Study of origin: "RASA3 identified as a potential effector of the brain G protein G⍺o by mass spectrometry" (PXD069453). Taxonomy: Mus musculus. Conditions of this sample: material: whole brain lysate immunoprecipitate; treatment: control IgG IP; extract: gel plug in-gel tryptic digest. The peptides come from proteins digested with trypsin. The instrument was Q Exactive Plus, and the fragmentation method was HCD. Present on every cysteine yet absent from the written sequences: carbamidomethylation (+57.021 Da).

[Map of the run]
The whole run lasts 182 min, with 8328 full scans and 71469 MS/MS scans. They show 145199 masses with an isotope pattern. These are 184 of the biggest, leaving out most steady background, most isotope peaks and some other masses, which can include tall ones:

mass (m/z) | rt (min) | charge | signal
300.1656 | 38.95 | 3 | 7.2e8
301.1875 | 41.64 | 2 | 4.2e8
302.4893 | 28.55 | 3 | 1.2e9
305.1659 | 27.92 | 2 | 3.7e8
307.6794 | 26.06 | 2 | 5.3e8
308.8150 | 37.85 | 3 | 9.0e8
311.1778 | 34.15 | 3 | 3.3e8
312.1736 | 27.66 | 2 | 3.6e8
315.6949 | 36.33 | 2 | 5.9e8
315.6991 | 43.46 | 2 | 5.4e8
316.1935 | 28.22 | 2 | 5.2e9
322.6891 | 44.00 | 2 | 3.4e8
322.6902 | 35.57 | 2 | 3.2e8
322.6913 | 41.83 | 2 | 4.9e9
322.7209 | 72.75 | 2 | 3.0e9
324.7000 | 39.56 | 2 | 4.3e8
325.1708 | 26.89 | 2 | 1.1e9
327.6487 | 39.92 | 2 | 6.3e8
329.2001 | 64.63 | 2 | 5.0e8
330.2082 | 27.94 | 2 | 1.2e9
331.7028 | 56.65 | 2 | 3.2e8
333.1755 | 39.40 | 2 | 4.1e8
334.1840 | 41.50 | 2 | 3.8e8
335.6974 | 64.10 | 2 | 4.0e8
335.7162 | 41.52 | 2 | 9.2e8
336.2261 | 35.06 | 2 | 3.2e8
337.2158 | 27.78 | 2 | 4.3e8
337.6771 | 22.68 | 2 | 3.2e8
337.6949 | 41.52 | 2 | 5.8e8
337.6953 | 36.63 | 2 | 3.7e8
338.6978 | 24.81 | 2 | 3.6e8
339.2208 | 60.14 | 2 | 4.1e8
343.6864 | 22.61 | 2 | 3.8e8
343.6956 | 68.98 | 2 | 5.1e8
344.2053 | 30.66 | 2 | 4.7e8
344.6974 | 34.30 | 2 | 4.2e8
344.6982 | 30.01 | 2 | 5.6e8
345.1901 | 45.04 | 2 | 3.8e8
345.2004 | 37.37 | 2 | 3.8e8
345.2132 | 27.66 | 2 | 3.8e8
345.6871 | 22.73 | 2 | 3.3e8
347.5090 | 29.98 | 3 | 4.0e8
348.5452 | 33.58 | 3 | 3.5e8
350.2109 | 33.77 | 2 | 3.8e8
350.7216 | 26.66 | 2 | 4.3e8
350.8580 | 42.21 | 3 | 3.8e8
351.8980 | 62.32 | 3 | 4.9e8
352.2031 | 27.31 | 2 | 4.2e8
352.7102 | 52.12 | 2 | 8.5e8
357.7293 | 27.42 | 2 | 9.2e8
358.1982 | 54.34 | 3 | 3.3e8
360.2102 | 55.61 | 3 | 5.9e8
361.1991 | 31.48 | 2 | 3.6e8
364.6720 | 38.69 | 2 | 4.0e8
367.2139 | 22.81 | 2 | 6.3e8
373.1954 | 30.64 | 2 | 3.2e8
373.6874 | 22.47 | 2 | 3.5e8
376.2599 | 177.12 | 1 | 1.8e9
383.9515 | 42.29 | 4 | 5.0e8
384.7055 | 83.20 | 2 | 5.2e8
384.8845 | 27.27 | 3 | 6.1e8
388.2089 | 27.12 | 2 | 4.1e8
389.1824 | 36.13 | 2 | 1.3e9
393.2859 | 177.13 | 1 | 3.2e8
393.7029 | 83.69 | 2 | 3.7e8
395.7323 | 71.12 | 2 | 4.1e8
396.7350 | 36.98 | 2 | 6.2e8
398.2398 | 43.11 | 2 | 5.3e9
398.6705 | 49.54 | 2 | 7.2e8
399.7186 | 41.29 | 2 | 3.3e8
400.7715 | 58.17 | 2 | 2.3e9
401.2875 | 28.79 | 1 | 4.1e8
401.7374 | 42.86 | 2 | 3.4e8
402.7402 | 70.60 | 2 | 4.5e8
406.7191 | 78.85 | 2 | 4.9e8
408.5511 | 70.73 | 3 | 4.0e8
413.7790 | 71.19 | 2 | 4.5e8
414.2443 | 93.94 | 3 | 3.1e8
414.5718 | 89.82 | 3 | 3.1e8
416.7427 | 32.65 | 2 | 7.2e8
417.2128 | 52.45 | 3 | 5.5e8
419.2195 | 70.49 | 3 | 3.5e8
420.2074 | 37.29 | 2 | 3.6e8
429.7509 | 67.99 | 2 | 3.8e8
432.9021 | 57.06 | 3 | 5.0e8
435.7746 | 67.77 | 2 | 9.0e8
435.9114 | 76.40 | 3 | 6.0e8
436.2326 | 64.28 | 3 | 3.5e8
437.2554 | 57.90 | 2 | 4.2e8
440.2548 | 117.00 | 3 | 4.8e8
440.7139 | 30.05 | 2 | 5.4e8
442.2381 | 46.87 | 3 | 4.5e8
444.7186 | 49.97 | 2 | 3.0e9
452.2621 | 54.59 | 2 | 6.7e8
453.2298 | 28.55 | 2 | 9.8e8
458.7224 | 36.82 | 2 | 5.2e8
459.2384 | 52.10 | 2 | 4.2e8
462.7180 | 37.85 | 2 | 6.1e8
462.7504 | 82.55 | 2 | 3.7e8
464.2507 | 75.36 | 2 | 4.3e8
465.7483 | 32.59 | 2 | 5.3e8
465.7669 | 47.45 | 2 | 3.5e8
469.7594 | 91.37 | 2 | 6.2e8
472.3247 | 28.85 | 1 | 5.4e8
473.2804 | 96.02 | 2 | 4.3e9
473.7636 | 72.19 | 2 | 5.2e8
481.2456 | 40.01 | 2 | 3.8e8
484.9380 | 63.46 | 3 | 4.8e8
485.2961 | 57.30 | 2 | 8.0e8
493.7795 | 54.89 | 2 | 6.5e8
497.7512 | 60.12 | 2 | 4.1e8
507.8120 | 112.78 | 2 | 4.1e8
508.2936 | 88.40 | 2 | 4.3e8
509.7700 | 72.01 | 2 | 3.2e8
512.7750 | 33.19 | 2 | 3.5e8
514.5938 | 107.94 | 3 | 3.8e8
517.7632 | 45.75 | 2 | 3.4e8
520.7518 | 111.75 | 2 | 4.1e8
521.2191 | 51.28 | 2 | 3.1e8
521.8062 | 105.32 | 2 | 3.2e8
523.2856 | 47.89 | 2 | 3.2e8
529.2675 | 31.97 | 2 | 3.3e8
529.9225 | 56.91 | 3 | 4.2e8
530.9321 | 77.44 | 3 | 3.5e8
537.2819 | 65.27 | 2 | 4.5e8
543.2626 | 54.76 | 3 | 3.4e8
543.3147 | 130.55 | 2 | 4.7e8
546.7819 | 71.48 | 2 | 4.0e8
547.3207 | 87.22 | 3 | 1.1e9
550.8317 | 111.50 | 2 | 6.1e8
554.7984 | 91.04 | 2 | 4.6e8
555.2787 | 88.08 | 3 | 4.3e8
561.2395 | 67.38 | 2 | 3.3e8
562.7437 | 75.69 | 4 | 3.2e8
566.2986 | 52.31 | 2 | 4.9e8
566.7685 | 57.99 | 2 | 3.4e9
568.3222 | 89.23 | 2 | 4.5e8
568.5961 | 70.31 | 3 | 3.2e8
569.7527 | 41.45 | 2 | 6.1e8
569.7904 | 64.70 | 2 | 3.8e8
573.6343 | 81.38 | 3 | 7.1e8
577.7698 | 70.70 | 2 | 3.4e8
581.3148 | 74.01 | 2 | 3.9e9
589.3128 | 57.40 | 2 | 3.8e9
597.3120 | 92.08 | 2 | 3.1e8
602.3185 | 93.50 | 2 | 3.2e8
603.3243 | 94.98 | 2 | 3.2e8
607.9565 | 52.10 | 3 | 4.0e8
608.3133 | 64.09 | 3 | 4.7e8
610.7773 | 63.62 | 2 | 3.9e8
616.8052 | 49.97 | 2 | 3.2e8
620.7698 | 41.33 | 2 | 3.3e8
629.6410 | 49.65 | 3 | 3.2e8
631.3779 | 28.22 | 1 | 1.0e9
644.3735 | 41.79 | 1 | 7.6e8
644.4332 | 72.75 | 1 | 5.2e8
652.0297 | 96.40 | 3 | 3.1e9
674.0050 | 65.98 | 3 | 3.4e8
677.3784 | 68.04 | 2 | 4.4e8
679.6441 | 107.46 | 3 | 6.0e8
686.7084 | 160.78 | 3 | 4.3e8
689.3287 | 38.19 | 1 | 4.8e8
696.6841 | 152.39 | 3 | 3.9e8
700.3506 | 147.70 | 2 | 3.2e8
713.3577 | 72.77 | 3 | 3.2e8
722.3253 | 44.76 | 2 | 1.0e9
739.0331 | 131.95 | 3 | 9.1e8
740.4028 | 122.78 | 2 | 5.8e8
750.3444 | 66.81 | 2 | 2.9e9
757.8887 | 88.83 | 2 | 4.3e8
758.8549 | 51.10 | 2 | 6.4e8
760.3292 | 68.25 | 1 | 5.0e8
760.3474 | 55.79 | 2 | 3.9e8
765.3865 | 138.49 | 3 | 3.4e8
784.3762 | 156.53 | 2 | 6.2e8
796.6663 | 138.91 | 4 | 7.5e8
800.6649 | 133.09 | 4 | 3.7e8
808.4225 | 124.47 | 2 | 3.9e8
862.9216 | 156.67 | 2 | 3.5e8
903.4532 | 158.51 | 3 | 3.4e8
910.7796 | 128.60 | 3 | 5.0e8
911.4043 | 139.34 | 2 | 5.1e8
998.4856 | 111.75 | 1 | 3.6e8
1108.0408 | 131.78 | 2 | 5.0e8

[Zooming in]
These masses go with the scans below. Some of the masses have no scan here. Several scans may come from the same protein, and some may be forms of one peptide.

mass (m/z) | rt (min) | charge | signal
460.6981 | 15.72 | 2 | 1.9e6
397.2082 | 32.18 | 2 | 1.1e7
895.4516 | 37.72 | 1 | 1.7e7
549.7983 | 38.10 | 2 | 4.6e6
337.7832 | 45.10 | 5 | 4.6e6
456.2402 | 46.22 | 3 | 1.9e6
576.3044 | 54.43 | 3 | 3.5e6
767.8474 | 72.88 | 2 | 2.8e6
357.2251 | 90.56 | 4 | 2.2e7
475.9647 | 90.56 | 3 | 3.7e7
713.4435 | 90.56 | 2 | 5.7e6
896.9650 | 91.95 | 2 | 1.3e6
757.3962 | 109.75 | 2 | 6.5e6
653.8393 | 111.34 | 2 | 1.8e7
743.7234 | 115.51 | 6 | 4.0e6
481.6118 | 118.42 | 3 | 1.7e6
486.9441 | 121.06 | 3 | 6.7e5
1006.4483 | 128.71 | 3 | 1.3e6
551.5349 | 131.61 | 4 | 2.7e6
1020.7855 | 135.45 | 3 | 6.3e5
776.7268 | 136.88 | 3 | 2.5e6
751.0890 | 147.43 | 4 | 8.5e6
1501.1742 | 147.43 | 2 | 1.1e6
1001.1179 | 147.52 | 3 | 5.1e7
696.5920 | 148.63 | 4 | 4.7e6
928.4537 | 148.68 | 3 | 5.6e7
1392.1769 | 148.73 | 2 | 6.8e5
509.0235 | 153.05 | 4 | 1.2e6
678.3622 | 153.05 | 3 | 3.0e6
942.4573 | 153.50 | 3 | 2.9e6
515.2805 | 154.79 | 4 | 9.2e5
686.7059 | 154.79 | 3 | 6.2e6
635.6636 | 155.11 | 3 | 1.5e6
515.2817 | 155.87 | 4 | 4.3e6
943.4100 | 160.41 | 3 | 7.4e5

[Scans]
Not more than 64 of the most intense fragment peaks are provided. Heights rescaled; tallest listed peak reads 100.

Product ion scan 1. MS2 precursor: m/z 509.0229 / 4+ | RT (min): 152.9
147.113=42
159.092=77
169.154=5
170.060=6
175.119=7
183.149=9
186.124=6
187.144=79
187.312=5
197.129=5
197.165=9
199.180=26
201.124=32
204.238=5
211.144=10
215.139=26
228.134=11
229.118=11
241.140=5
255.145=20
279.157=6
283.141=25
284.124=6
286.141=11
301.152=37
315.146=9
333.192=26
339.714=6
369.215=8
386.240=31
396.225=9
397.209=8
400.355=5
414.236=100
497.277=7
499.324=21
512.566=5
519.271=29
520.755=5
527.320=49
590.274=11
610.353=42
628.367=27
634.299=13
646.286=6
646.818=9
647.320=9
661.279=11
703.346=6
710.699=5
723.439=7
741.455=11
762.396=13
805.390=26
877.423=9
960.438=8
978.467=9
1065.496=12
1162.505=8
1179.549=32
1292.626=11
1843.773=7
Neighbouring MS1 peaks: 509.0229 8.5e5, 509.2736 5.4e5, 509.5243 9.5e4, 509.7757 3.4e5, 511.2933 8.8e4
Identified fragments: 147.11 (y1); 333.19 (y2); 519.27 (y3); 634.30 (y4); 762.40 (y5); 877.42 (y6); 978.47 (y7); 1065.50 (y8); 1179.55 (y9); 590.27 (y9++); 1292.63 (y10); 646.82 (y10++); 186.12 (b2); 301.15 (b3); 414.24 (b4); 527.32 (b5); 628.37 (b6); 741.46 (b7); 1162.51 (y9-NH3); 283.14 (b3-H2O); 284.12 (b3-NH3); 396.23 (b4-H2O); 397.21 (b4-NH3); 610.35 (b6-H2O); 723.44 (b7-H2O); 386.24 (a4); 499.32 (a5); 187.14 (internal LT-CO); 197.13 (internal LT-H2O); 201.12 (internal DI-CO); 215.14 (internal LT); 228.13 (internal LN); 229.12 (internal DI); 286.14 (internal GDI); 159.09 (W immonium); 647.32 (y10++ isotope)
Sequence: KGDILTLLNSTN(+0.98)KDWWK (secure)

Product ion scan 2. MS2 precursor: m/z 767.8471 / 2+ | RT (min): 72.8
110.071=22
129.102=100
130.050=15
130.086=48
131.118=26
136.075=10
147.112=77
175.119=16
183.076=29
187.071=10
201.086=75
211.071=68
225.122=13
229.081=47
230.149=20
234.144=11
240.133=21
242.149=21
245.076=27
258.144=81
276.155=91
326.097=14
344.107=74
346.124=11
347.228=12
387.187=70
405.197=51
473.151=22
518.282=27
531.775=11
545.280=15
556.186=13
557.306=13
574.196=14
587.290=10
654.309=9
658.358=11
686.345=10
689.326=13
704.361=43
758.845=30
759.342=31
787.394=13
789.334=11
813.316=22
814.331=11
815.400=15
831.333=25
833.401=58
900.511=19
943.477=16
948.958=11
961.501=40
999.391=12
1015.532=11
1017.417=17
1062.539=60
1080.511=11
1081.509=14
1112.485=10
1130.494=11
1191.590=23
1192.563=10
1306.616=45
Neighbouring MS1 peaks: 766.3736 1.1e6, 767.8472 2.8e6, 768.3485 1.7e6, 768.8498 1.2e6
Identified fragments: 147.11 (y1); 276.16 (y2); 405.20 (y3); 518.28 (y4); 704.36 (y5); 833.40 (y6); 961.50 (y7); 1062.54 (y8); 531.78 (y8++); 1191.59 (y9); 1306.62 (y10); 689.33 (y11++); 229.08 (b2); 344.11 (b3); 473.15 (b4); 574.20 (b5); 831.33 (b7); 1017.42 (b8); 1130.49 (b9); 129.10 (y1-H2O); 130.09 (y1-NH3); 258.14 (y2-H2O); 387.19 (y3-H2O); 686.35 (y5-H2O); 815.40 (y6-H2O); 943.48 (y7-H2O); 587.29 (y9-H2O++); 211.07 (b2-H2O); 326.10 (b3-H2O); 556.19 (b5-H2O); 813.32 (b7-H2O); 999.39 (b8-H2O); 1112.49 (b9-H2O); 130.05 (a1); 201.09 (a2); 758.85 (p-H2O++); 759.34 (p-NH3++); 187.07 (internal AD); 230.15 (internal TK); 245.08 (internal DE); 346.12 (internal DET); 557.31 (internal KEWI)
Sequence: (+42.01)-DADETKEWIEEK (probable)

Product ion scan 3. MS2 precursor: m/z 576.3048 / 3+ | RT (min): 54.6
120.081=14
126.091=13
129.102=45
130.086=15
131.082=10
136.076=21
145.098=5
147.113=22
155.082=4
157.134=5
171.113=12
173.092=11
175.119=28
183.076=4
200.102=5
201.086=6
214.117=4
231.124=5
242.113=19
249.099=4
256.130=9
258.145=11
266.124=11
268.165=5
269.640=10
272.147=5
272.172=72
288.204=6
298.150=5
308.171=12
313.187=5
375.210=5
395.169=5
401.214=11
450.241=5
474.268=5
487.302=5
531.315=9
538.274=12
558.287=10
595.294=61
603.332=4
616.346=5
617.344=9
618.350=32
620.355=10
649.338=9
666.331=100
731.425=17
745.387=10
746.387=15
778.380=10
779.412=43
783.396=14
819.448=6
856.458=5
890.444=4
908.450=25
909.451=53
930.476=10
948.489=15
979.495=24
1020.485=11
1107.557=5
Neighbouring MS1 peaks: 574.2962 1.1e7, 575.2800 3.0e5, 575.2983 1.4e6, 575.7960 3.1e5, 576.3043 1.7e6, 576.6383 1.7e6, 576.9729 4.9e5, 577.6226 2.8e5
Identified fragments: 175.12 (y1); 272.17 (y2); 401.21 (y3); 538.27 (y4); 269.64 (y4++); 595.29 (y5); 298.15 (y5++); 666.33 (y6); 779.41 (y7); 908.45 (y8); 979.50 (y9); 1107.56 (y10); 171.11 (b1); 308.17 (b2); 620.36 (b5); 819.45 (b7); 948.49 (b8); 890.44 (y8-H2O); 930.48 (b8-H2O); 173.09 (internal AE-CO); 183.08 (internal AE-H2O); 200.10 (internal QA); 201.09 (internal AE); 266.12 (internal HQ); 313.19 (internal QAL); 395.17 (internal AGHE)
Sequence: (+42.01)-KHQALQAEIAGHEPR (favoured)

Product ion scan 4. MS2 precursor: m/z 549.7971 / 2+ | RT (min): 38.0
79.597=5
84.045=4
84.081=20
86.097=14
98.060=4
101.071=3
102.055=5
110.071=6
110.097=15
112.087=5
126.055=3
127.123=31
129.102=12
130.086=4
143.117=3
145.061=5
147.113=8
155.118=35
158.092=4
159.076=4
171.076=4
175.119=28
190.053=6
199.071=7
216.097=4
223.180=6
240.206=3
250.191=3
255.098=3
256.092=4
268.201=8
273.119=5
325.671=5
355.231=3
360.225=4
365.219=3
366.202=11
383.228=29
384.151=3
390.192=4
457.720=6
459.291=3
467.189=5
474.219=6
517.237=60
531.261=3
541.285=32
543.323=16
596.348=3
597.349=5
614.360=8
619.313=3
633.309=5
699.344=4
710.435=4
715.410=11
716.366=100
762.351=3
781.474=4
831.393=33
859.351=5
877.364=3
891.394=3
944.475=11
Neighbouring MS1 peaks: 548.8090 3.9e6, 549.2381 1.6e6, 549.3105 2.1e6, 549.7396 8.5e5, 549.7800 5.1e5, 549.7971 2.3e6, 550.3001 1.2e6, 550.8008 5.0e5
Identified fragments: 175.12 (y1); 619.31 (y6); 716.37 (y7); 831.39 (y8); 944.48 (y9); 155.12 (b1); 268.20 (b2); 383.23 (b3); 158.09 (y1-NH3); 699.34 (y7-NH3); 250.19 (b2-H2O); 365.22 (b3-H2O); 366.20 (b3-NH3); 127.12 (a1); 240.21 (a2); 355.23 (a3); 541.29 (p-NH3++); 159.08 (internal SA); 216.10 (internal QS); 84.05 (Q-NH3 immonium); 84.08 (K-NH3 immonium); 86.10 (L/I immonium); 101.07 (Q immonium); 112.09 (R-NH3 immonium)
Sequence: (+26.02)-KLDPAQSASR (probable)

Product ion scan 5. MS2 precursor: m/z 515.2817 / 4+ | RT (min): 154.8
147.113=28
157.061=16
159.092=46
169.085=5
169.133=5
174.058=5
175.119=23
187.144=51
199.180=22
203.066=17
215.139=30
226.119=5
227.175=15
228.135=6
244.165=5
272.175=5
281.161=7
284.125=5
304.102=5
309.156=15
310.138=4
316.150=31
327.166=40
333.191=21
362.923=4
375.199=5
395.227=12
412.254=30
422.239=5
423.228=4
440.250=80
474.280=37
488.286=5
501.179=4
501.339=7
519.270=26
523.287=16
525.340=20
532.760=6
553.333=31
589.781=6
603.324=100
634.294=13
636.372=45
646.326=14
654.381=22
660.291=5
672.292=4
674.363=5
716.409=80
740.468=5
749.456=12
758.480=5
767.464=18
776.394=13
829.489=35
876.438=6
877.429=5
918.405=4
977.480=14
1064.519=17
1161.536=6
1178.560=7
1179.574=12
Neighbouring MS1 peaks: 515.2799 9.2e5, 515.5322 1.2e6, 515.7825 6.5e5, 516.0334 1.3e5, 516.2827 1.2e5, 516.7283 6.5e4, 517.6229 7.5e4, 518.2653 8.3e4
Compared with scan 1, this peptide measures about 25.04 Da heavier. Recurring here: that scan's y1, y2, y3 and y4.
Identified fragments: 147.11 (y1); 333.19 (y2); 519.27 (y3); 634.29 (y4); 876.44 (y6); 977.48 (y7); 1064.52 (y8); 532.76 (y8++); 1178.56 (y9); 589.78 (y9++); 646.33 (y10++); 327.17 (b3); 440.25 (b4); 553.33 (b5); 654.38 (b6); 767.46 (b7); 1161.54 (y9-NH3); 309.16 (b3-H2O); 310.14 (b3-NH3); 422.24 (b4-H2O); 423.23 (b4-NH3); 636.37 (b6-H2O); 749.46 (b7-H2O); 412.25 (a4); 525.34 (a5); 187.14 (internal LT-CO); 199.18 (internal IL-CO); 215.14 (internal LT); 227.18 (internal IL); 228.14 (internal LN); 159.09 (W immonium)
Sequence: (+26.02)-KGDILTLLNSTNKDWWK (probable)

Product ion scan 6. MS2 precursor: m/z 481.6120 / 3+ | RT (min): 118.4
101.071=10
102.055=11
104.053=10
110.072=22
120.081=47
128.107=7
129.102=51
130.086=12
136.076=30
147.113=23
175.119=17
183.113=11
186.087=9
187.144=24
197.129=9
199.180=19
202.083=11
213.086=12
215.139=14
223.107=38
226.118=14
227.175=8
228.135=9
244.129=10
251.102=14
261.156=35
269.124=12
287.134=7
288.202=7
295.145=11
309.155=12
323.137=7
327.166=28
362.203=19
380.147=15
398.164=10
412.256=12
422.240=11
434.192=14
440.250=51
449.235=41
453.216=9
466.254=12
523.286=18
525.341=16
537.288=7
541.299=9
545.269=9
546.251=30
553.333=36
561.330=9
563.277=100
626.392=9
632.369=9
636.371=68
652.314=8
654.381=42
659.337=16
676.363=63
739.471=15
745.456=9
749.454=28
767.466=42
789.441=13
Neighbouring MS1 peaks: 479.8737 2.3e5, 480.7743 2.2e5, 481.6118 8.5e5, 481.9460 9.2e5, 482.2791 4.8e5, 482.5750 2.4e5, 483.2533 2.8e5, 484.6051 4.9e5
Relative to scan 5, the neutral mass is about 615.28 Da lighter. Shared peaks include that scan's b3, b4, b5, b6, b7 and y1. Shifted by that mass: that scan's y6 to 261.16 (y2 here), y7 to 362.20 (y3 here), y8 to 449.24 (y4 here), y9 to 563.28 (y5 here).
Identified fragments: 147.11 (y1); 261.16 (y2); 362.20 (y3); 449.24 (y4); 563.28 (y5); 676.36 (y6); 789.44 (y7); 327.17 (b3); 440.25 (b4); 553.33 (b5); 654.38 (b6); 767.47 (b7); 129.10 (y1-H2O); 130.09 (y1-NH3); 244.13 (y2-NH3); 545.27 (y5-H2O); 546.25 (y5-NH3); 659.34 (y6-NH3); 309.16 (b3-H2O); 422.24 (b4-H2O); 636.37 (b6-H2O); 749.45 (b7-H2O); 412.26 (a4); 525.34 (a5); 739.47 (a7); 187.14 (internal LT-CO); 197.13 (internal LT-H2O); 199.18 (internal IL-CO); 202.08 (internal NS); 215.14 (internal LT); 227.18 (internal IL); 228.14 (internal LN)
Sequence: (+26.02)-KGDILTLLNSTNK (favoured)

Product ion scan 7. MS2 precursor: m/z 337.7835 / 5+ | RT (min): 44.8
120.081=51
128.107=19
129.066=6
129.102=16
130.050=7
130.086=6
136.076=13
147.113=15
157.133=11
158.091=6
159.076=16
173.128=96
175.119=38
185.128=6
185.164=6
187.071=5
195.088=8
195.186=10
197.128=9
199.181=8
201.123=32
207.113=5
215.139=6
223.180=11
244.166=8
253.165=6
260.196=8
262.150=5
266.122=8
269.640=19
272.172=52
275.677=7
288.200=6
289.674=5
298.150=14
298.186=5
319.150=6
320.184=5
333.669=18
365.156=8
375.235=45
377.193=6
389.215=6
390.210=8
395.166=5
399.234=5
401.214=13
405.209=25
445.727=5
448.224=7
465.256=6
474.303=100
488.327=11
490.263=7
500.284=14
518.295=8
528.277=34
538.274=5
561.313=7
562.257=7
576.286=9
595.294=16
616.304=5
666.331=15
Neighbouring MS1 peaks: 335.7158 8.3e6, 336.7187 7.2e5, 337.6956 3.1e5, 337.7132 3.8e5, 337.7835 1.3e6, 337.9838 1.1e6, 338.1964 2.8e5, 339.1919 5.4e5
Identified fragments: 175.12 (y1); 272.17 (y2); 401.21 (y3); 538.27 (y4); 269.64 (y4++); 595.29 (y5); 298.15 (y5++); 666.33 (y6); 333.67 (y6++); 390.21 (y7++); 465.26 (b4); 289.67 (b5++); 158.09 (y1-NH3); 445.73 (y8-H2O++); 377.19 (b3-NH3); 561.31 (b5-NH3); 266.12 (internal AGH); 395.17 (internal AGHE)
Sequence: KHQALQAEIAGHEPR (secure)

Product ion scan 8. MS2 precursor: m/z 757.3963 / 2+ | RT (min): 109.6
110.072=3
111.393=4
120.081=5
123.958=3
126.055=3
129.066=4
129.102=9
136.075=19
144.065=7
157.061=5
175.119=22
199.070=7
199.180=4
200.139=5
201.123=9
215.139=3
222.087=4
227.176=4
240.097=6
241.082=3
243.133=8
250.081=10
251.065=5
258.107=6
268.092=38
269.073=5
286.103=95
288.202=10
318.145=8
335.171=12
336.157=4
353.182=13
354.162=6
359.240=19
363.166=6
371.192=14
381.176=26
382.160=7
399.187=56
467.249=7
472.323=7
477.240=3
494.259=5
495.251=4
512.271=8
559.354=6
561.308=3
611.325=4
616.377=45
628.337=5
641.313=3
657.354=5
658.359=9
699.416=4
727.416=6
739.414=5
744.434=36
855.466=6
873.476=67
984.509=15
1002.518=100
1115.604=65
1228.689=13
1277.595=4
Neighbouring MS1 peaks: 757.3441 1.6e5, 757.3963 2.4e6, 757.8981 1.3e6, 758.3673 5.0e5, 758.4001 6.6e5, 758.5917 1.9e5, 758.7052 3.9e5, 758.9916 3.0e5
Identified fragments: 175.12 (y1); 288.20 (y2); 359.24 (y3); 472.32 (y4); 559.35 (y5); 616.38 (y6); 744.43 (y7); 873.48 (y8); 1002.52 (y9); 1115.60 (y10); 1228.69 (y11); 286.10 (b2); 399.19 (b3); 512.27 (b4); 641.31 (b5); 855.47 (y8-H2O); 984.51 (y9-H2O); 268.09 (b2-H2O); 269.07 (b2-NH3); 381.18 (b3-H2O); 382.16 (b3-NH3); 494.26 (b4-H2O); 144.07 (a1); 258.11 (a2); 371.19 (a3); 199.18 (internal LL-CO); 201.12 (internal SI); 215.14 (internal LE-CO); 227.18 (internal LL); 243.13 (internal LE)
Sequence: (+42.01)-ENLLEEQGSIALR (uncertain)

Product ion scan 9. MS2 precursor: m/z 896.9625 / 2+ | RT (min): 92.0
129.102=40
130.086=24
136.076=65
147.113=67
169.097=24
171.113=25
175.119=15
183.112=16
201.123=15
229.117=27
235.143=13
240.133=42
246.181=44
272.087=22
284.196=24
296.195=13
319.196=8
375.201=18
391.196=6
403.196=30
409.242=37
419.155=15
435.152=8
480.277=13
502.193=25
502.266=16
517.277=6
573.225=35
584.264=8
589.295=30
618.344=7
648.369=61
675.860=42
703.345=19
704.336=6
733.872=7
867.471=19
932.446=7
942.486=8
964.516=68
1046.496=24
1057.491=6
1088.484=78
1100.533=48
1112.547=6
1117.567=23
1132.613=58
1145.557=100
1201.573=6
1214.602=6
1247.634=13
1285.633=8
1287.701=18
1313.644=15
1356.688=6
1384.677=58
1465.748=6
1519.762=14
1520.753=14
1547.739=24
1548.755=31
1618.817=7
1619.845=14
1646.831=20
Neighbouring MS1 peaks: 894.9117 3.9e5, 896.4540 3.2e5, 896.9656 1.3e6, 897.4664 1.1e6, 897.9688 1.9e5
Identified fragments: 147.11 (y1); 246.18 (y2); 409.24 (y3); 480.28 (y4); 648.37 (y6); 618.34 (y11++); 675.86 (y12++); 1465.75 (y13); 229.12 (b2); 1046.50 (b9); 1145.56 (b10); 1313.64 (b12); 1384.68 (b13); 1547.74 (b14); 1646.83 (b15); 129.10 (y1-H2O); 130.09 (y1-NH3); 201.12 (a2); 1356.69 (a13); 1618.82 (a15); 169.10 (internal PA); 240.13 (internal PAA); 403.20 (internal PAAY); 502.27 (internal PAAYV); 136.08 (Y immonium); 1548.76 (b14 isotope)
Sequence: VEVN(+0.98)DRQGFVPAAYVK (probable)

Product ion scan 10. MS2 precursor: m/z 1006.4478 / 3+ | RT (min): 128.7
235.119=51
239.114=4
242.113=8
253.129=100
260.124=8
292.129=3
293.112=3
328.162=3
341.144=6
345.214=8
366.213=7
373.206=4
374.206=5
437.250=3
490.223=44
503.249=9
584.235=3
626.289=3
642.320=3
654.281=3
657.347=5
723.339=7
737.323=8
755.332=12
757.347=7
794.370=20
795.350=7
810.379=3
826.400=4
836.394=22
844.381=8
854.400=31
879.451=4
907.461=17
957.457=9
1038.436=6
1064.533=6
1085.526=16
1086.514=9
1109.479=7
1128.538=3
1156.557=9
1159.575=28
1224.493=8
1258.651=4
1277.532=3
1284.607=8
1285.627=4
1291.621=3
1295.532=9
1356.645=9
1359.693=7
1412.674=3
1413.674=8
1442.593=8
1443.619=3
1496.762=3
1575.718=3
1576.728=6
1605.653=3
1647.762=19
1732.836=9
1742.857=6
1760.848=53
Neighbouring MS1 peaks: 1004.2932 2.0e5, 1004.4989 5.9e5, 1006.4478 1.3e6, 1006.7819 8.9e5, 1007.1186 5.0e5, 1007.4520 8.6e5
Identified fragments: 795.35 (y6); 1038.44 (y8); 1109.48 (y9); 1224.49 (y10); 1295.53 (y11); 1442.59 (y12); 1605.65 (y13); 642.32 (b5); 757.35 (b6); 844.38 (b7); 957.46 (b8); 1085.53 (b9); 1156.56 (b10); 1284.61 (b11); 1412.67 (b12); 1575.72 (b13); 490.22 (y3-H2O); 1277.53 (y11-H2O)
Sequence: RQDLEDSLQAQQYFADANEAESWM(+15.99)R (secure)

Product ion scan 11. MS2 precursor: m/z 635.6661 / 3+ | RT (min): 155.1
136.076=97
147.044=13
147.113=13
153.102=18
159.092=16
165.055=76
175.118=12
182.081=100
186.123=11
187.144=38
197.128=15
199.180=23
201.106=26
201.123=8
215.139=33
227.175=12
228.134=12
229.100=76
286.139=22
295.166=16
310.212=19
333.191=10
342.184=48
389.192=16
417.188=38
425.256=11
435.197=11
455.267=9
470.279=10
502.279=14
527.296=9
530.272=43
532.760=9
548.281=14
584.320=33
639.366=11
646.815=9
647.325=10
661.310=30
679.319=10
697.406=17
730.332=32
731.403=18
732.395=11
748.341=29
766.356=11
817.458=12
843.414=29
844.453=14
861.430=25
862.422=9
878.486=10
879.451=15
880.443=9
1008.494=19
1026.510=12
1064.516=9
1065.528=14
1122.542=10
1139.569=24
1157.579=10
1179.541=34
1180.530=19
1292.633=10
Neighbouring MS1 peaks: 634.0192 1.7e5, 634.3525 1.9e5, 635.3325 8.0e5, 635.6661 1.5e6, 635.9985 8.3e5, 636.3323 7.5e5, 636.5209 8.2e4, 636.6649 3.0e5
Relative to scan 1, the neutral mass is about 128.09 Da lighter. The peaks in common include that scan's y1, y2, y9, y10 and y10++.
Identified fragments: 147.11 (y1); 333.19 (y2); 1064.52 (y8); 532.76 (y8++); 1179.54 (y9); 1292.63 (y10); 646.82 (y10++); 286.14 (b3); 159.09 (W immonium)
Sequence: GDILTLLN(+0.98)STNKDWWK (uncertain)

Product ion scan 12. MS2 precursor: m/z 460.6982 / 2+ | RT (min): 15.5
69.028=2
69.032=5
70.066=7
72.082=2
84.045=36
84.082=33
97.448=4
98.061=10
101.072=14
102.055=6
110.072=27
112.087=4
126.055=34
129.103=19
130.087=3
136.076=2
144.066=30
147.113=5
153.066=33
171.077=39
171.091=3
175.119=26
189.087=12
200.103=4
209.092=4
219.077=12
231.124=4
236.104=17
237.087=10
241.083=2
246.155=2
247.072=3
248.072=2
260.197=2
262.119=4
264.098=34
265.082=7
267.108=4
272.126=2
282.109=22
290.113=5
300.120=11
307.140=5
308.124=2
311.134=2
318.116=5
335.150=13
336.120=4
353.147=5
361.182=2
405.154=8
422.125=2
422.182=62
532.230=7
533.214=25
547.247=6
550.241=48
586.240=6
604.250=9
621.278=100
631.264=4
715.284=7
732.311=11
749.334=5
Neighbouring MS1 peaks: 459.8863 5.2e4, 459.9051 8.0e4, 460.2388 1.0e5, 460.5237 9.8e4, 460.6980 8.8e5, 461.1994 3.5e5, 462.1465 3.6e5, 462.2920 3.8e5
Identified fragments: 175.12 (y1); 335.15 (y2); 422.18 (y3); 550.24 (y4); 621.28 (y5); 749.33 (y6); 300.12 (b2); 405.15 (y3-NH3); 532.23 (y4-H2O); 533.21 (y4-NH3); 267.11 (y4-NH3++); 604.25 (y5-NH3); 732.31 (y6-NH3); 282.11 (b2-H2O); 353.15 (b3-H2O); 144.07 (a1); 272.13 (a2); 200.10 (internal QA); 248.07 (internal SC); 84.05 (E-H2O immonium); 101.07 (Q immonium); 102.06 (E immonium); 112.09 (R-NH3 immonium)
Sequence: (+42.01)-EQAQSCR (probable)

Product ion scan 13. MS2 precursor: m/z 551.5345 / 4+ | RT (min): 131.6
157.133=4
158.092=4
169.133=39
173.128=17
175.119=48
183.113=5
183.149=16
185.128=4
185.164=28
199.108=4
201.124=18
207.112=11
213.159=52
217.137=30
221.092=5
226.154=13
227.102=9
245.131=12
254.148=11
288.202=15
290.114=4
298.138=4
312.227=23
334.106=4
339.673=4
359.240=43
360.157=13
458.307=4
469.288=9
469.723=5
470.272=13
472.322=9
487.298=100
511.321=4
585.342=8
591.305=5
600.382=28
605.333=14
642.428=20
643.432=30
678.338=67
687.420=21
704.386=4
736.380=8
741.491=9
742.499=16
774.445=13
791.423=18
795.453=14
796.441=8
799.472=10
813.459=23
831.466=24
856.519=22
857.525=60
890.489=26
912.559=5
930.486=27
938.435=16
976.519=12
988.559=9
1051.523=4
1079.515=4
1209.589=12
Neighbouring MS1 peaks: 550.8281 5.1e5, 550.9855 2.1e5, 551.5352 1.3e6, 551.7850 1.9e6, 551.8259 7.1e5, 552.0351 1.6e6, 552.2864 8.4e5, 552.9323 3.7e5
Identified fragments: 175.12 (y1); 288.20 (y2); 359.24 (y3); 487.30 (y4); 600.38 (y5); 687.42 (y6); 774.45 (y7); 831.47 (y8); 605.33 (b5); 736.38 (b6); 938.44 (b8); 469.72 (b8++); 1051.52 (b9); 1209.59 (b11); 158.09 (y1-NH3); 469.29 (y4-H2O); 470.27 (y4-NH3); 813.46 (y8-H2O); 976.52 (y9-H2O); 334.11 (internal MSD)
Sequence: (+26.02)-KHEALMSDLSAYGSSIQALR (favoured)

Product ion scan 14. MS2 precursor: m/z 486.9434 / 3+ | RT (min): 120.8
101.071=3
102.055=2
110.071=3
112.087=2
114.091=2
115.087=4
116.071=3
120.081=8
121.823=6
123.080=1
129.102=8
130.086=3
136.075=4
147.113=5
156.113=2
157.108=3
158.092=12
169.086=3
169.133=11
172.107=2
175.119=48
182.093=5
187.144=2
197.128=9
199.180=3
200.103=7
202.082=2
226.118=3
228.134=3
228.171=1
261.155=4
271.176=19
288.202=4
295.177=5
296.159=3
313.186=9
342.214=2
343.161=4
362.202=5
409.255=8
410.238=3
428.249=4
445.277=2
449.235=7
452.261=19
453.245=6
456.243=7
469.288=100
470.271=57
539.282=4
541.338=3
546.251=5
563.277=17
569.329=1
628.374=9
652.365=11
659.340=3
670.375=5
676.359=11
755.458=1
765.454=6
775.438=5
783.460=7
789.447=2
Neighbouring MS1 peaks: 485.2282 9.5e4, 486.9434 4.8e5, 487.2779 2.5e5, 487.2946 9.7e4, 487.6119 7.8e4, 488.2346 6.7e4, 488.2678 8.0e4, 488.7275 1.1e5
Identified fragments: 147.11 (y1); 261.16 (y2); 362.20 (y3); 449.24 (y4); 563.28 (y5); 676.36 (y6); 789.45 (y7); 228.13 (b2); 343.16 (b3); 456.24 (b4); 569.33 (b5); 670.38 (b6); 783.46 (b7); 129.10 (y1-H2O); 130.09 (y1-NH3); 546.25 (y5-NH3); 659.34 (y6-NH3); 652.37 (b6-H2O); 765.45 (b7-H2O); 428.25 (a4)
Sequence: (+42.01)-KGDILTLLNSTNK (favoured); alternatively K(+42.01)GDILTLLNSTNK (outside chance)

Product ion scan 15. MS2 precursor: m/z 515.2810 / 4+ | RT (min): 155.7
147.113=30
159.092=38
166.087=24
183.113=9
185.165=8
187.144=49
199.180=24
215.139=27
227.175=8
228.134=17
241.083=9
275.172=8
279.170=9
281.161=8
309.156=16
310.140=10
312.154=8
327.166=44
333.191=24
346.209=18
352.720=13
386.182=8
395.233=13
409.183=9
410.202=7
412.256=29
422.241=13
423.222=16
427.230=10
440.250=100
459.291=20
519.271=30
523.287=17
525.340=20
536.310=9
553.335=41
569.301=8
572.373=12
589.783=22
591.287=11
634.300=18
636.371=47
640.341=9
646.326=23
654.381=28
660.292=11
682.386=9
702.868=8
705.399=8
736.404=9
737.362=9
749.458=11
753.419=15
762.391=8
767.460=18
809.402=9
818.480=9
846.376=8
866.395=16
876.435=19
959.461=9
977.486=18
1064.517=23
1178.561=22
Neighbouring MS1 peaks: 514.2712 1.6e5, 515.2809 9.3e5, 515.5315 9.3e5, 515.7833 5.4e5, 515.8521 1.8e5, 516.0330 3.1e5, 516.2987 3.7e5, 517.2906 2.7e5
The same precursor as scan 5. The peaks in common include scan 5's y3, y4, y6, y7, y8, y9, y9++ and y10++.
Identified fragments: 147.11 (y1); 333.19 (y2); 519.27 (y3); 634.30 (y4); 762.39 (y5); 876.44 (y6); 977.49 (y7); 1064.52 (y8); 1178.56 (y9); 589.78 (y9++); 646.33 (y10++); 702.87 (y11++); 327.17 (b3); 440.25 (b4); 553.34 (b5); 654.38 (b6); 767.46 (b7); 309.16 (b3-H2O); 310.14 (b3-NH3); 422.24 (b4-H2O); 423.22 (b4-NH3); 536.31 (b5-NH3); 636.37 (b6-H2O); 749.46 (b7-H2O); 640.34 (b12-NH3++); 412.26 (a4); 525.34 (a5); 187.14 (internal LT-CO); 199.18 (internal IL-CO); 215.14 (internal LT); 227.18 (internal IL); 228.13 (internal LN); 159.09 (W immonium)
Sequence: (+26.02)-KGDILTLLNSTNKDWWK (probable)

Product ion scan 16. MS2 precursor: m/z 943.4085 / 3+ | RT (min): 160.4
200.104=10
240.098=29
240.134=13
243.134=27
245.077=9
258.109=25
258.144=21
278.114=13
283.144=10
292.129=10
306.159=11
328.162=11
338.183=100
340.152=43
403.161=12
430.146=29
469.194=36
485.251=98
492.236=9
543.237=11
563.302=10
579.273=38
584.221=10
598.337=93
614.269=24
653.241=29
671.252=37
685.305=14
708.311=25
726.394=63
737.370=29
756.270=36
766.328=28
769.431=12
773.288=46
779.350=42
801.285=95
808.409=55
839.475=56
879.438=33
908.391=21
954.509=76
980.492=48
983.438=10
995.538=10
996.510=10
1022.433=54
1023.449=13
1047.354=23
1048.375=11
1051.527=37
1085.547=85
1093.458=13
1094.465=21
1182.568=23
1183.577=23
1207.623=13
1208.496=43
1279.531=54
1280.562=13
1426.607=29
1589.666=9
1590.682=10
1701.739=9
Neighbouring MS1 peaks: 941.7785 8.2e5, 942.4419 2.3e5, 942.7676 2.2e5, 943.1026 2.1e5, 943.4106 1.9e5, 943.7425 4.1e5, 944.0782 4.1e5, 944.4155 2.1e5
Identified fragments: 306.16 (y2); 492.24 (y3); 579.27 (y4); 708.31 (y5); 779.35 (y6); 908.39 (y7); 1022.43 (y8); 1093.46 (y9); 1208.50 (y10); 1279.53 (y11); 1426.61 (y12); 1589.67 (y13); 340.15 (b3); 469.19 (b4); 584.22 (b5); 671.25 (b6); 983.44 (b9); 653.24 (b6-H2O); 766.33 (b7-H2O); 1094.47 (b10-NH3); 258.11 (internal ADA); 328.16 (internal QAQ); 403.16 (internal ESW); 1590.68 (y13 isotope)
Sequence: (-17.03)-QDLEDSLQAQQYFADANEAESWMR (secure)

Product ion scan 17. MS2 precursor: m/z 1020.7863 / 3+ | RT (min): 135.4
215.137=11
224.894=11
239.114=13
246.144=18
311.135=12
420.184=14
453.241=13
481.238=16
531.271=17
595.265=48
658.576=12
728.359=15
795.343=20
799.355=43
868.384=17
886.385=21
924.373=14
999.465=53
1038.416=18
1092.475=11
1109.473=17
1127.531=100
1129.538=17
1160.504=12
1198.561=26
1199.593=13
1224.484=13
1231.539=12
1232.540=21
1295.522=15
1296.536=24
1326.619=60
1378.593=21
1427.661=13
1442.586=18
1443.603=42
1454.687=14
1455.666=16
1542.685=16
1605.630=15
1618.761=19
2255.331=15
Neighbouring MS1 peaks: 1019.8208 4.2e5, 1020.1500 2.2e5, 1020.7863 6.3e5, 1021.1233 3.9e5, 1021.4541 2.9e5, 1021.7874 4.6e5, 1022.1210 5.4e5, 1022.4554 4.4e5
Identified fragments: no assignments
Sequence: no reliable match

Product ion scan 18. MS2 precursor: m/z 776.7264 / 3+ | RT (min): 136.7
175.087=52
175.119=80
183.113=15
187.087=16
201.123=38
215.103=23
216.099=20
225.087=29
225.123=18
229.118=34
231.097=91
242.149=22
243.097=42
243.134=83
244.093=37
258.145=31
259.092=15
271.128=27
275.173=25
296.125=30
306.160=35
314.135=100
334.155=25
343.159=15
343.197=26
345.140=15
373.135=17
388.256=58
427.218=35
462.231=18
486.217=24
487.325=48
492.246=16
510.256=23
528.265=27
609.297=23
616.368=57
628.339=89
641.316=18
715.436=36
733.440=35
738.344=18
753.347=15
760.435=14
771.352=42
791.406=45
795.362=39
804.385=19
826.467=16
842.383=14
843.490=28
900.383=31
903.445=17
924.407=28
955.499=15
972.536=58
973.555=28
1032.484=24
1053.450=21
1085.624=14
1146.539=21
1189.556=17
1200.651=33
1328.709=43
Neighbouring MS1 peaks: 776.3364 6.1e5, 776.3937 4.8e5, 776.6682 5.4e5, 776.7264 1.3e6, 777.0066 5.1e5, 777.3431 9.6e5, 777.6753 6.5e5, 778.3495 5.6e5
Identified fragments: 275.17 (y2); 388.26 (y3); 487.33 (y4); 616.37 (y5); 715.44 (y6); 843.49 (y7); 972.54 (y8); 1085.62 (y9); 1200.65 (y10); 1328.71 (y12); 244.09 (b2); 258.15 (y2-NH3); 826.47 (y7-NH3); 216.10 (a2); 343.16 (internal VGAD); 345.14 (internal TNE); 373.14 (internal NEE); 486.22 (internal DLEQ)
Sequence: (+43.01)-EAALTNEEVGADLEQVEVLQK (probable)

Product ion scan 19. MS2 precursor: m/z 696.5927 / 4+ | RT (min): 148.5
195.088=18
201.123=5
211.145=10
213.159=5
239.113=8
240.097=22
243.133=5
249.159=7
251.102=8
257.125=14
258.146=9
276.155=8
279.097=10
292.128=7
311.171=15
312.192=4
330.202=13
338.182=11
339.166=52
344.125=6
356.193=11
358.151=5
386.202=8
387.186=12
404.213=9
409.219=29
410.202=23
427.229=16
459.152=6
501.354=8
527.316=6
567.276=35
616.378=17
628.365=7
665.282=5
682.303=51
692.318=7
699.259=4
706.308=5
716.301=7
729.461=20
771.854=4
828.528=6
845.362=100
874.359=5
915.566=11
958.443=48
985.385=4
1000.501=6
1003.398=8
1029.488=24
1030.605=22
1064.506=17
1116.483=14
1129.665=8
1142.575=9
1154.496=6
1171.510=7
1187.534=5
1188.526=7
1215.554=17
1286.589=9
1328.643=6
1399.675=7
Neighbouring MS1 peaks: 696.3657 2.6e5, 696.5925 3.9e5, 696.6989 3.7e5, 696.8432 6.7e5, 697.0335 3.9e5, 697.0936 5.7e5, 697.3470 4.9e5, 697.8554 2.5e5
Identified fragments: 276.16 (y2); 404.21 (y3); 567.28 (y4); 682.30 (y5); 845.36 (y6); 958.44 (y7); 1029.49 (y8); 1142.58 (y9); 257.13 (b2); 356.19 (b3); 427.23 (b4); 771.85 (b14++); 258.15 (y2-H2O); 386.20 (y3-H2O); 387.19 (y3-NH3); 665.28 (y5-NH3); 239.11 (b2-H2O); 240.10 (b2-NH3); 338.18 (b3-H2O); 339.17 (b3-NH3); 409.22 (b4-H2O); 410.20 (b4-NH3); 706.31 (b13-H2O++); 213.16 (internal LV); 243.13 (internal EL); 251.10 (internal YD-CO); 279.10 (internal YD); 292.13 (internal YQ); 344.13 (internal PMD); 459.15 (internal PMDD)
Sequence: QQVAPMDDETGKELVLALYDYQEK (secure)
Likely also present: GHYTEGAELVDSVLDVVRK (3+, m/z 696.36): 195.09 (b2); 358.15 (b3); 616.38 (y5); 716.30 (b7); 729.46 (y6); 828.53 (y7); 915.57 (y8)

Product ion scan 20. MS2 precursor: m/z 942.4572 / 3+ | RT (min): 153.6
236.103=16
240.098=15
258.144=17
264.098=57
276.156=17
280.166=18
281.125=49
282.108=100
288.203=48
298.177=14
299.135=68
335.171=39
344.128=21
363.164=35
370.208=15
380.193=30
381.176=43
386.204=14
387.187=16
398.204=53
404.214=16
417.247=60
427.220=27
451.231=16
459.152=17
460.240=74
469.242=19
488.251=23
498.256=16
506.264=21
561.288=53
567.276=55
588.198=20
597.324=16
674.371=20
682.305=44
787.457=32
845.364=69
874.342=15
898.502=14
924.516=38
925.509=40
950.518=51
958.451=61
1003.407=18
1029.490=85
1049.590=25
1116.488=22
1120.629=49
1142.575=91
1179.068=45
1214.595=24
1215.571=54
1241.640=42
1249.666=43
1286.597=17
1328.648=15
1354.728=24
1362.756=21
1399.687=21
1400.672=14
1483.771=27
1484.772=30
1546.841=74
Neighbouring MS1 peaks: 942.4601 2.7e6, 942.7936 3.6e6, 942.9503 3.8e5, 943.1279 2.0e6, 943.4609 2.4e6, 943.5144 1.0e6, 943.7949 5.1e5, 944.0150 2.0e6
Identified fragments: 276.16 (y2); 404.21 (y3); 567.28 (y4); 682.31 (y5); 845.36 (y6); 958.45 (y7); 1029.49 (y8); 1142.58 (y9); 1241.64 (y10); 1354.73 (y11); 1483.77 (y12); 1179.07 (y20++); 1214.60 (y21++); 299.14 (b2); 398.20 (b3); 469.24 (b4); 258.14 (y2-H2O); 386.20 (y3-H2O); 387.19 (y3-NH3); 281.13 (b2-H2O); 282.11 (b2-NH3); 380.19 (b3-H2O); 381.18 (b3-NH3); 451.23 (b4-H2O); 370.21 (a3); 344.13 (internal PMD); 459.15 (internal PMDD); 588.20 (internal PMDDE); 1484.77 (y12 isotope)
Sequence: (+42.01)-QQVAPMDDETGKELVLALYDYQEK (uncertain)

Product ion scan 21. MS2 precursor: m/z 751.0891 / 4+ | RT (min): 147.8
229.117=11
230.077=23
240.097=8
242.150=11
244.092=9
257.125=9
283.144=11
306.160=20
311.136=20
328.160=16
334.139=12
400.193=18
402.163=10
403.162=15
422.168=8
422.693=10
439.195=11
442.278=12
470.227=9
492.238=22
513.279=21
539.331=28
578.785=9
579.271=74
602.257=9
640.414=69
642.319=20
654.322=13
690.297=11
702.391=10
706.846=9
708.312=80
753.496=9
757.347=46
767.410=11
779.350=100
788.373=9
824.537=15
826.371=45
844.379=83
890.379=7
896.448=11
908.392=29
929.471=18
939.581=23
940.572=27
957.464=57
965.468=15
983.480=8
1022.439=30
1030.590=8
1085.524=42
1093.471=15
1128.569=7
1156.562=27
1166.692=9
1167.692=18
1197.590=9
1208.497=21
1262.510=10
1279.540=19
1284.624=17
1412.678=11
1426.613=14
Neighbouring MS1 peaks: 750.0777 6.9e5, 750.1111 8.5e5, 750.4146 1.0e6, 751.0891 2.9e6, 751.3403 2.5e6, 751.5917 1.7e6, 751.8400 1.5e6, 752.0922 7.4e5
Compared with scan 10, this peptide measures about 15.99 Da lighter. Shared peaks include that scan's b5, b6, b7, b8, b9, b10, b11 and b12. Moved by the same mass: that scan's y6 to 779.35, y8 to 1022.44, y9 to 1093.47, y10 to 1208.50, y11 to 1279.54.
Identified fragments: 306.16 (y2); 492.24 (y3); 579.27 (y4); 708.31 (y5); 779.35 (y6); 908.39 (y7); 1022.44 (y8); 1093.47 (y9); 1208.50 (y10); 1279.54 (y11); 1426.61 (y12); 400.19 (b3); 513.28 (b4); 642.32 (b5); 757.35 (b6); 844.38 (b7); 422.69 (b7++); 957.46 (b8); 1085.52 (b9); 1156.56 (b10); 578.79 (b10++); 1284.62 (b11); 1412.68 (b12); 706.85 (b12++); 788.37 (b13++); 690.30 (y5-H2O); 890.38 (y7-H2O); 1262.51 (y11-NH3); 826.37 (b7-H2O); 470.23 (b8-H2O++); 929.47 (a8); 1128.57 (a10); 229.12 (internal DL); 242.15 (internal LQ); 244.09 (internal QD); 257.13 (internal QQ); 328.16 (internal QAQ); 334.14 (internal FAD); 403.16 (internal ESW); 439.20 (internal QYF)
Sequence: RQDLEDSLQAQQYFADANEAESWMR (secure)

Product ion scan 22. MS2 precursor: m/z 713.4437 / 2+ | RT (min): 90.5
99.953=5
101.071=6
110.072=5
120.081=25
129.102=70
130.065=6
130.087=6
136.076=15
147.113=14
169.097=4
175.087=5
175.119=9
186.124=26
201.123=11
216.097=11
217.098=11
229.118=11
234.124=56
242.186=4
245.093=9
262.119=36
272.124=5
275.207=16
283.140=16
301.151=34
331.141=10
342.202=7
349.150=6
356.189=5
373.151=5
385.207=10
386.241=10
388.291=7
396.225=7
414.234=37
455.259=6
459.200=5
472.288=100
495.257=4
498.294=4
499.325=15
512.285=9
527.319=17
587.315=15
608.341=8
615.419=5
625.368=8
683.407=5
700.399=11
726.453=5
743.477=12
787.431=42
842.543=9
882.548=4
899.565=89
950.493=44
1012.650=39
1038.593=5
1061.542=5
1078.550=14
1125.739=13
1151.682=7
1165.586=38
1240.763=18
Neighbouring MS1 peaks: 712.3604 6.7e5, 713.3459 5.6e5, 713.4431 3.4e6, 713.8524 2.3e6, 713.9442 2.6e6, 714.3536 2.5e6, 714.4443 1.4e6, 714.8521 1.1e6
Identified fragments: 147.11 (y1); 275.21 (y2); 388.29 (y3); 615.42 (y5); 743.48 (y6); 842.54 (y7); 899.57 (y8); 1012.65 (y9); 1125.74 (y10); 1240.76 (y11); 186.12 (b2); 301.15 (b3); 414.23 (b4); 527.32 (b5); 683.41 (b7); 1038.59 (b10); 1151.68 (b11); 129.10 (y1-H2O); 130.09 (y1-NH3); 726.45 (y6-NH3); 882.55 (y8-NH3); 169.10 (b2-NH3); 283.14 (b3-H2O); 396.23 (b4-H2O); 386.24 (a4); 499.33 (a5); 342.20 (internal DLI); 455.26 (internal VQNL); 101.07 (Q immonium)
Sequence: GKDLIGVQNLLKK (secure)
Likely also present: NFSQYSIDPVTR (2+, m/z 713.85): 175.12 (y1); 262.12 (b2); 349.15 (b3); 472.29 (y4); 587.32 (y5); 700.40 (y6); 787.43 (y7); 950.49 (y8); 1078.55 (y9); 1165.59 (y10)

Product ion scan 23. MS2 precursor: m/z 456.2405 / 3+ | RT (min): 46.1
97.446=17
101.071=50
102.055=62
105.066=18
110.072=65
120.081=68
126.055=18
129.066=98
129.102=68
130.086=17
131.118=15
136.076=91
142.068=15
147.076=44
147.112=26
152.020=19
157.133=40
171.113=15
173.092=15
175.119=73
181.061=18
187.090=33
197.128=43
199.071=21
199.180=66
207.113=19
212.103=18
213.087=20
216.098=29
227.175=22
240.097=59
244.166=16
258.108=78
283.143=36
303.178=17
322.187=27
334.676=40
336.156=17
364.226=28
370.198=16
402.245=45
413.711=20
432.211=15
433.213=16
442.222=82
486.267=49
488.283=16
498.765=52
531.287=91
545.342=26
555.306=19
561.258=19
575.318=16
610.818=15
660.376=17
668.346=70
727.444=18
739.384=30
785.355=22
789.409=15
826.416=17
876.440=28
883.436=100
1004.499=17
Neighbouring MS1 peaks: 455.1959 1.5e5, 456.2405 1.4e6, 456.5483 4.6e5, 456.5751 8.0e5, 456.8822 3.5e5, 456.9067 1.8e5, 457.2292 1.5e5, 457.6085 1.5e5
Identified fragments: 175.12 (y1); 303.18 (y2); 402.25 (y3); 531.29 (y4); 668.35 (y5); 334.68 (y5++); 739.38 (y6); 370.20 (y6++); 826.42 (y7); 413.71 (y7++); 883.44 (y8); 442.22 (y8++); 498.77 (y9++); 555.31 (y10++); 258.11 (b2); 433.21 (y8-H2O++); 610.82 (y11-NH3++); 240.10 (b2-H2O); 102.06 (a1); 171.11 (internal LG); 199.18 (internal LL-CO); 216.10 (internal GSA); 227.18 (internal LL); 101.07 (Q immonium); 110.07 (H immonium)
Sequence: (+42.01)-SQLLGSAHEVQR (probable)

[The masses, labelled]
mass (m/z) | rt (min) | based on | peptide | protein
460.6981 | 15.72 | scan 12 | (+42.01)-EQAQSCR | Sptan1
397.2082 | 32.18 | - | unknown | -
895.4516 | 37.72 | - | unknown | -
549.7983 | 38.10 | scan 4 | (+26.02)-KLDPAQSASR | Sptan1
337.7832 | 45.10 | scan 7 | KHQALQAEIAGHEPR | Sptan1
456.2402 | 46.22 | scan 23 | (+42.01)-SQLLGSAHEVQR | Sptan1
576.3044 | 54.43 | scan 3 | (+42.01)-KHQALQAEIAGHEPR (uncertain) | Sptan1, if the peptide is right
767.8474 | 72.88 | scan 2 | (+42.01)-DADETKEWIEEK | Sptan1
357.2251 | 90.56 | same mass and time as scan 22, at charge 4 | GKDLIGVQNLLKK | Sptan1
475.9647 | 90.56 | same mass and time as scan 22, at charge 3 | GKDLIGVQNLLKK | Sptan1
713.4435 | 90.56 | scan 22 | GKDLIGVQNLLKK | Sptan1
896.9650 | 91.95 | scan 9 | VEVN(+0.98)DRQGFVPAAYVK | Sptan1
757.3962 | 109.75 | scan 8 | (+42.01)-ENLLEEQGSIALR (uncertain) | Sptan1, if the peptide is right
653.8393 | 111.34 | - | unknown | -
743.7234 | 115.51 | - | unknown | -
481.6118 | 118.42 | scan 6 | (+26.02)-KGDILTLLNSTNK (uncertain) | Sptan1, if the peptide is right
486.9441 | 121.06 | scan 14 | (+42.01)-KGDILTLLNSTNK (uncertain) | Sptan1, if the peptide is right
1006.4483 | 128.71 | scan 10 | RQDLEDSLQAQQYFADANEAESWM(+15.99)R | Sptan1
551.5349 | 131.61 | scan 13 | (+26.02)-KHEALMSDLSAYGSSIQALR (uncertain) | Sptan1, if the peptide is right
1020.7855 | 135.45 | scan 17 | unknown | -
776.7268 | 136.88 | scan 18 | (+43.01)-EAALTNEEVGADLEQVEVLQK | Sptan1
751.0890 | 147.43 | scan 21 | RQDLEDSLQAQQYFADANEAESWMR | Sptan1
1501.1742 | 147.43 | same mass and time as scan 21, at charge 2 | RQDLEDSLQAQQYFADANEAESWMR | Sptan1
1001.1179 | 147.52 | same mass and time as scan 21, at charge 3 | RQDLEDSLQAQQYFADANEAESWMR | Sptan1
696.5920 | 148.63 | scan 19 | QQVAPMDDETGKELVLALYDYQEK | Sptan1
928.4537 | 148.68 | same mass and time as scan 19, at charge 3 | QQVAPMDDETGKELVLALYDYQEK | Sptan1
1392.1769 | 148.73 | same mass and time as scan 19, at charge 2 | QQVAPMDDETGKELVLALYDYQEK | Sptan1
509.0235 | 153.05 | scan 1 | KGDILTLLNSTN(+0.98)KDWWK | Sptan1
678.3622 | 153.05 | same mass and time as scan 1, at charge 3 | KGDILTLLNSTN(+0.98)KDWWK | Sptan1
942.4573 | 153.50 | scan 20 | (+42.01)-QQVAPMDDETGKELVLALYDYQEK (only a guess) | Sptan1, if the peptide is right
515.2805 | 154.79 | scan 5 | (+26.02)-KGDILTLLNSTNKDWWK | Sptan1
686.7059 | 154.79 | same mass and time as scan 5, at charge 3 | (+26.02)-KGDILTLLNSTNKDWWK | Sptan1
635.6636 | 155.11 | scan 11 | GDILTLLN(+0.98)STNKDWWK (uncertain) | Sptan1, if the peptide is right
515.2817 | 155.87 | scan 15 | (+26.02)-KGDILTLLNSTNKDWWK | Sptan1
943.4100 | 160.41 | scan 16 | (-17.03)-QDLEDSLQAQQYFADANEAESWMR | Sptan1

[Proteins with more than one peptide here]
- Scans 1, 2, 4, 5, 7, 9, 10, 12, 15, 16, 18, 19, 21, 22 and 23: 12 peptides of Spectrin alpha chain, non-erythrocytic 1 (Sptan1, P16546). These scans cover residues 813-839, 883-907, 951-981, 990-1032, 1111-1131, 1226-1237 and 1241-1252 of its 2472 residues. Scans 3, 6, 8, 11, 13, 14 and 20 may belong here too.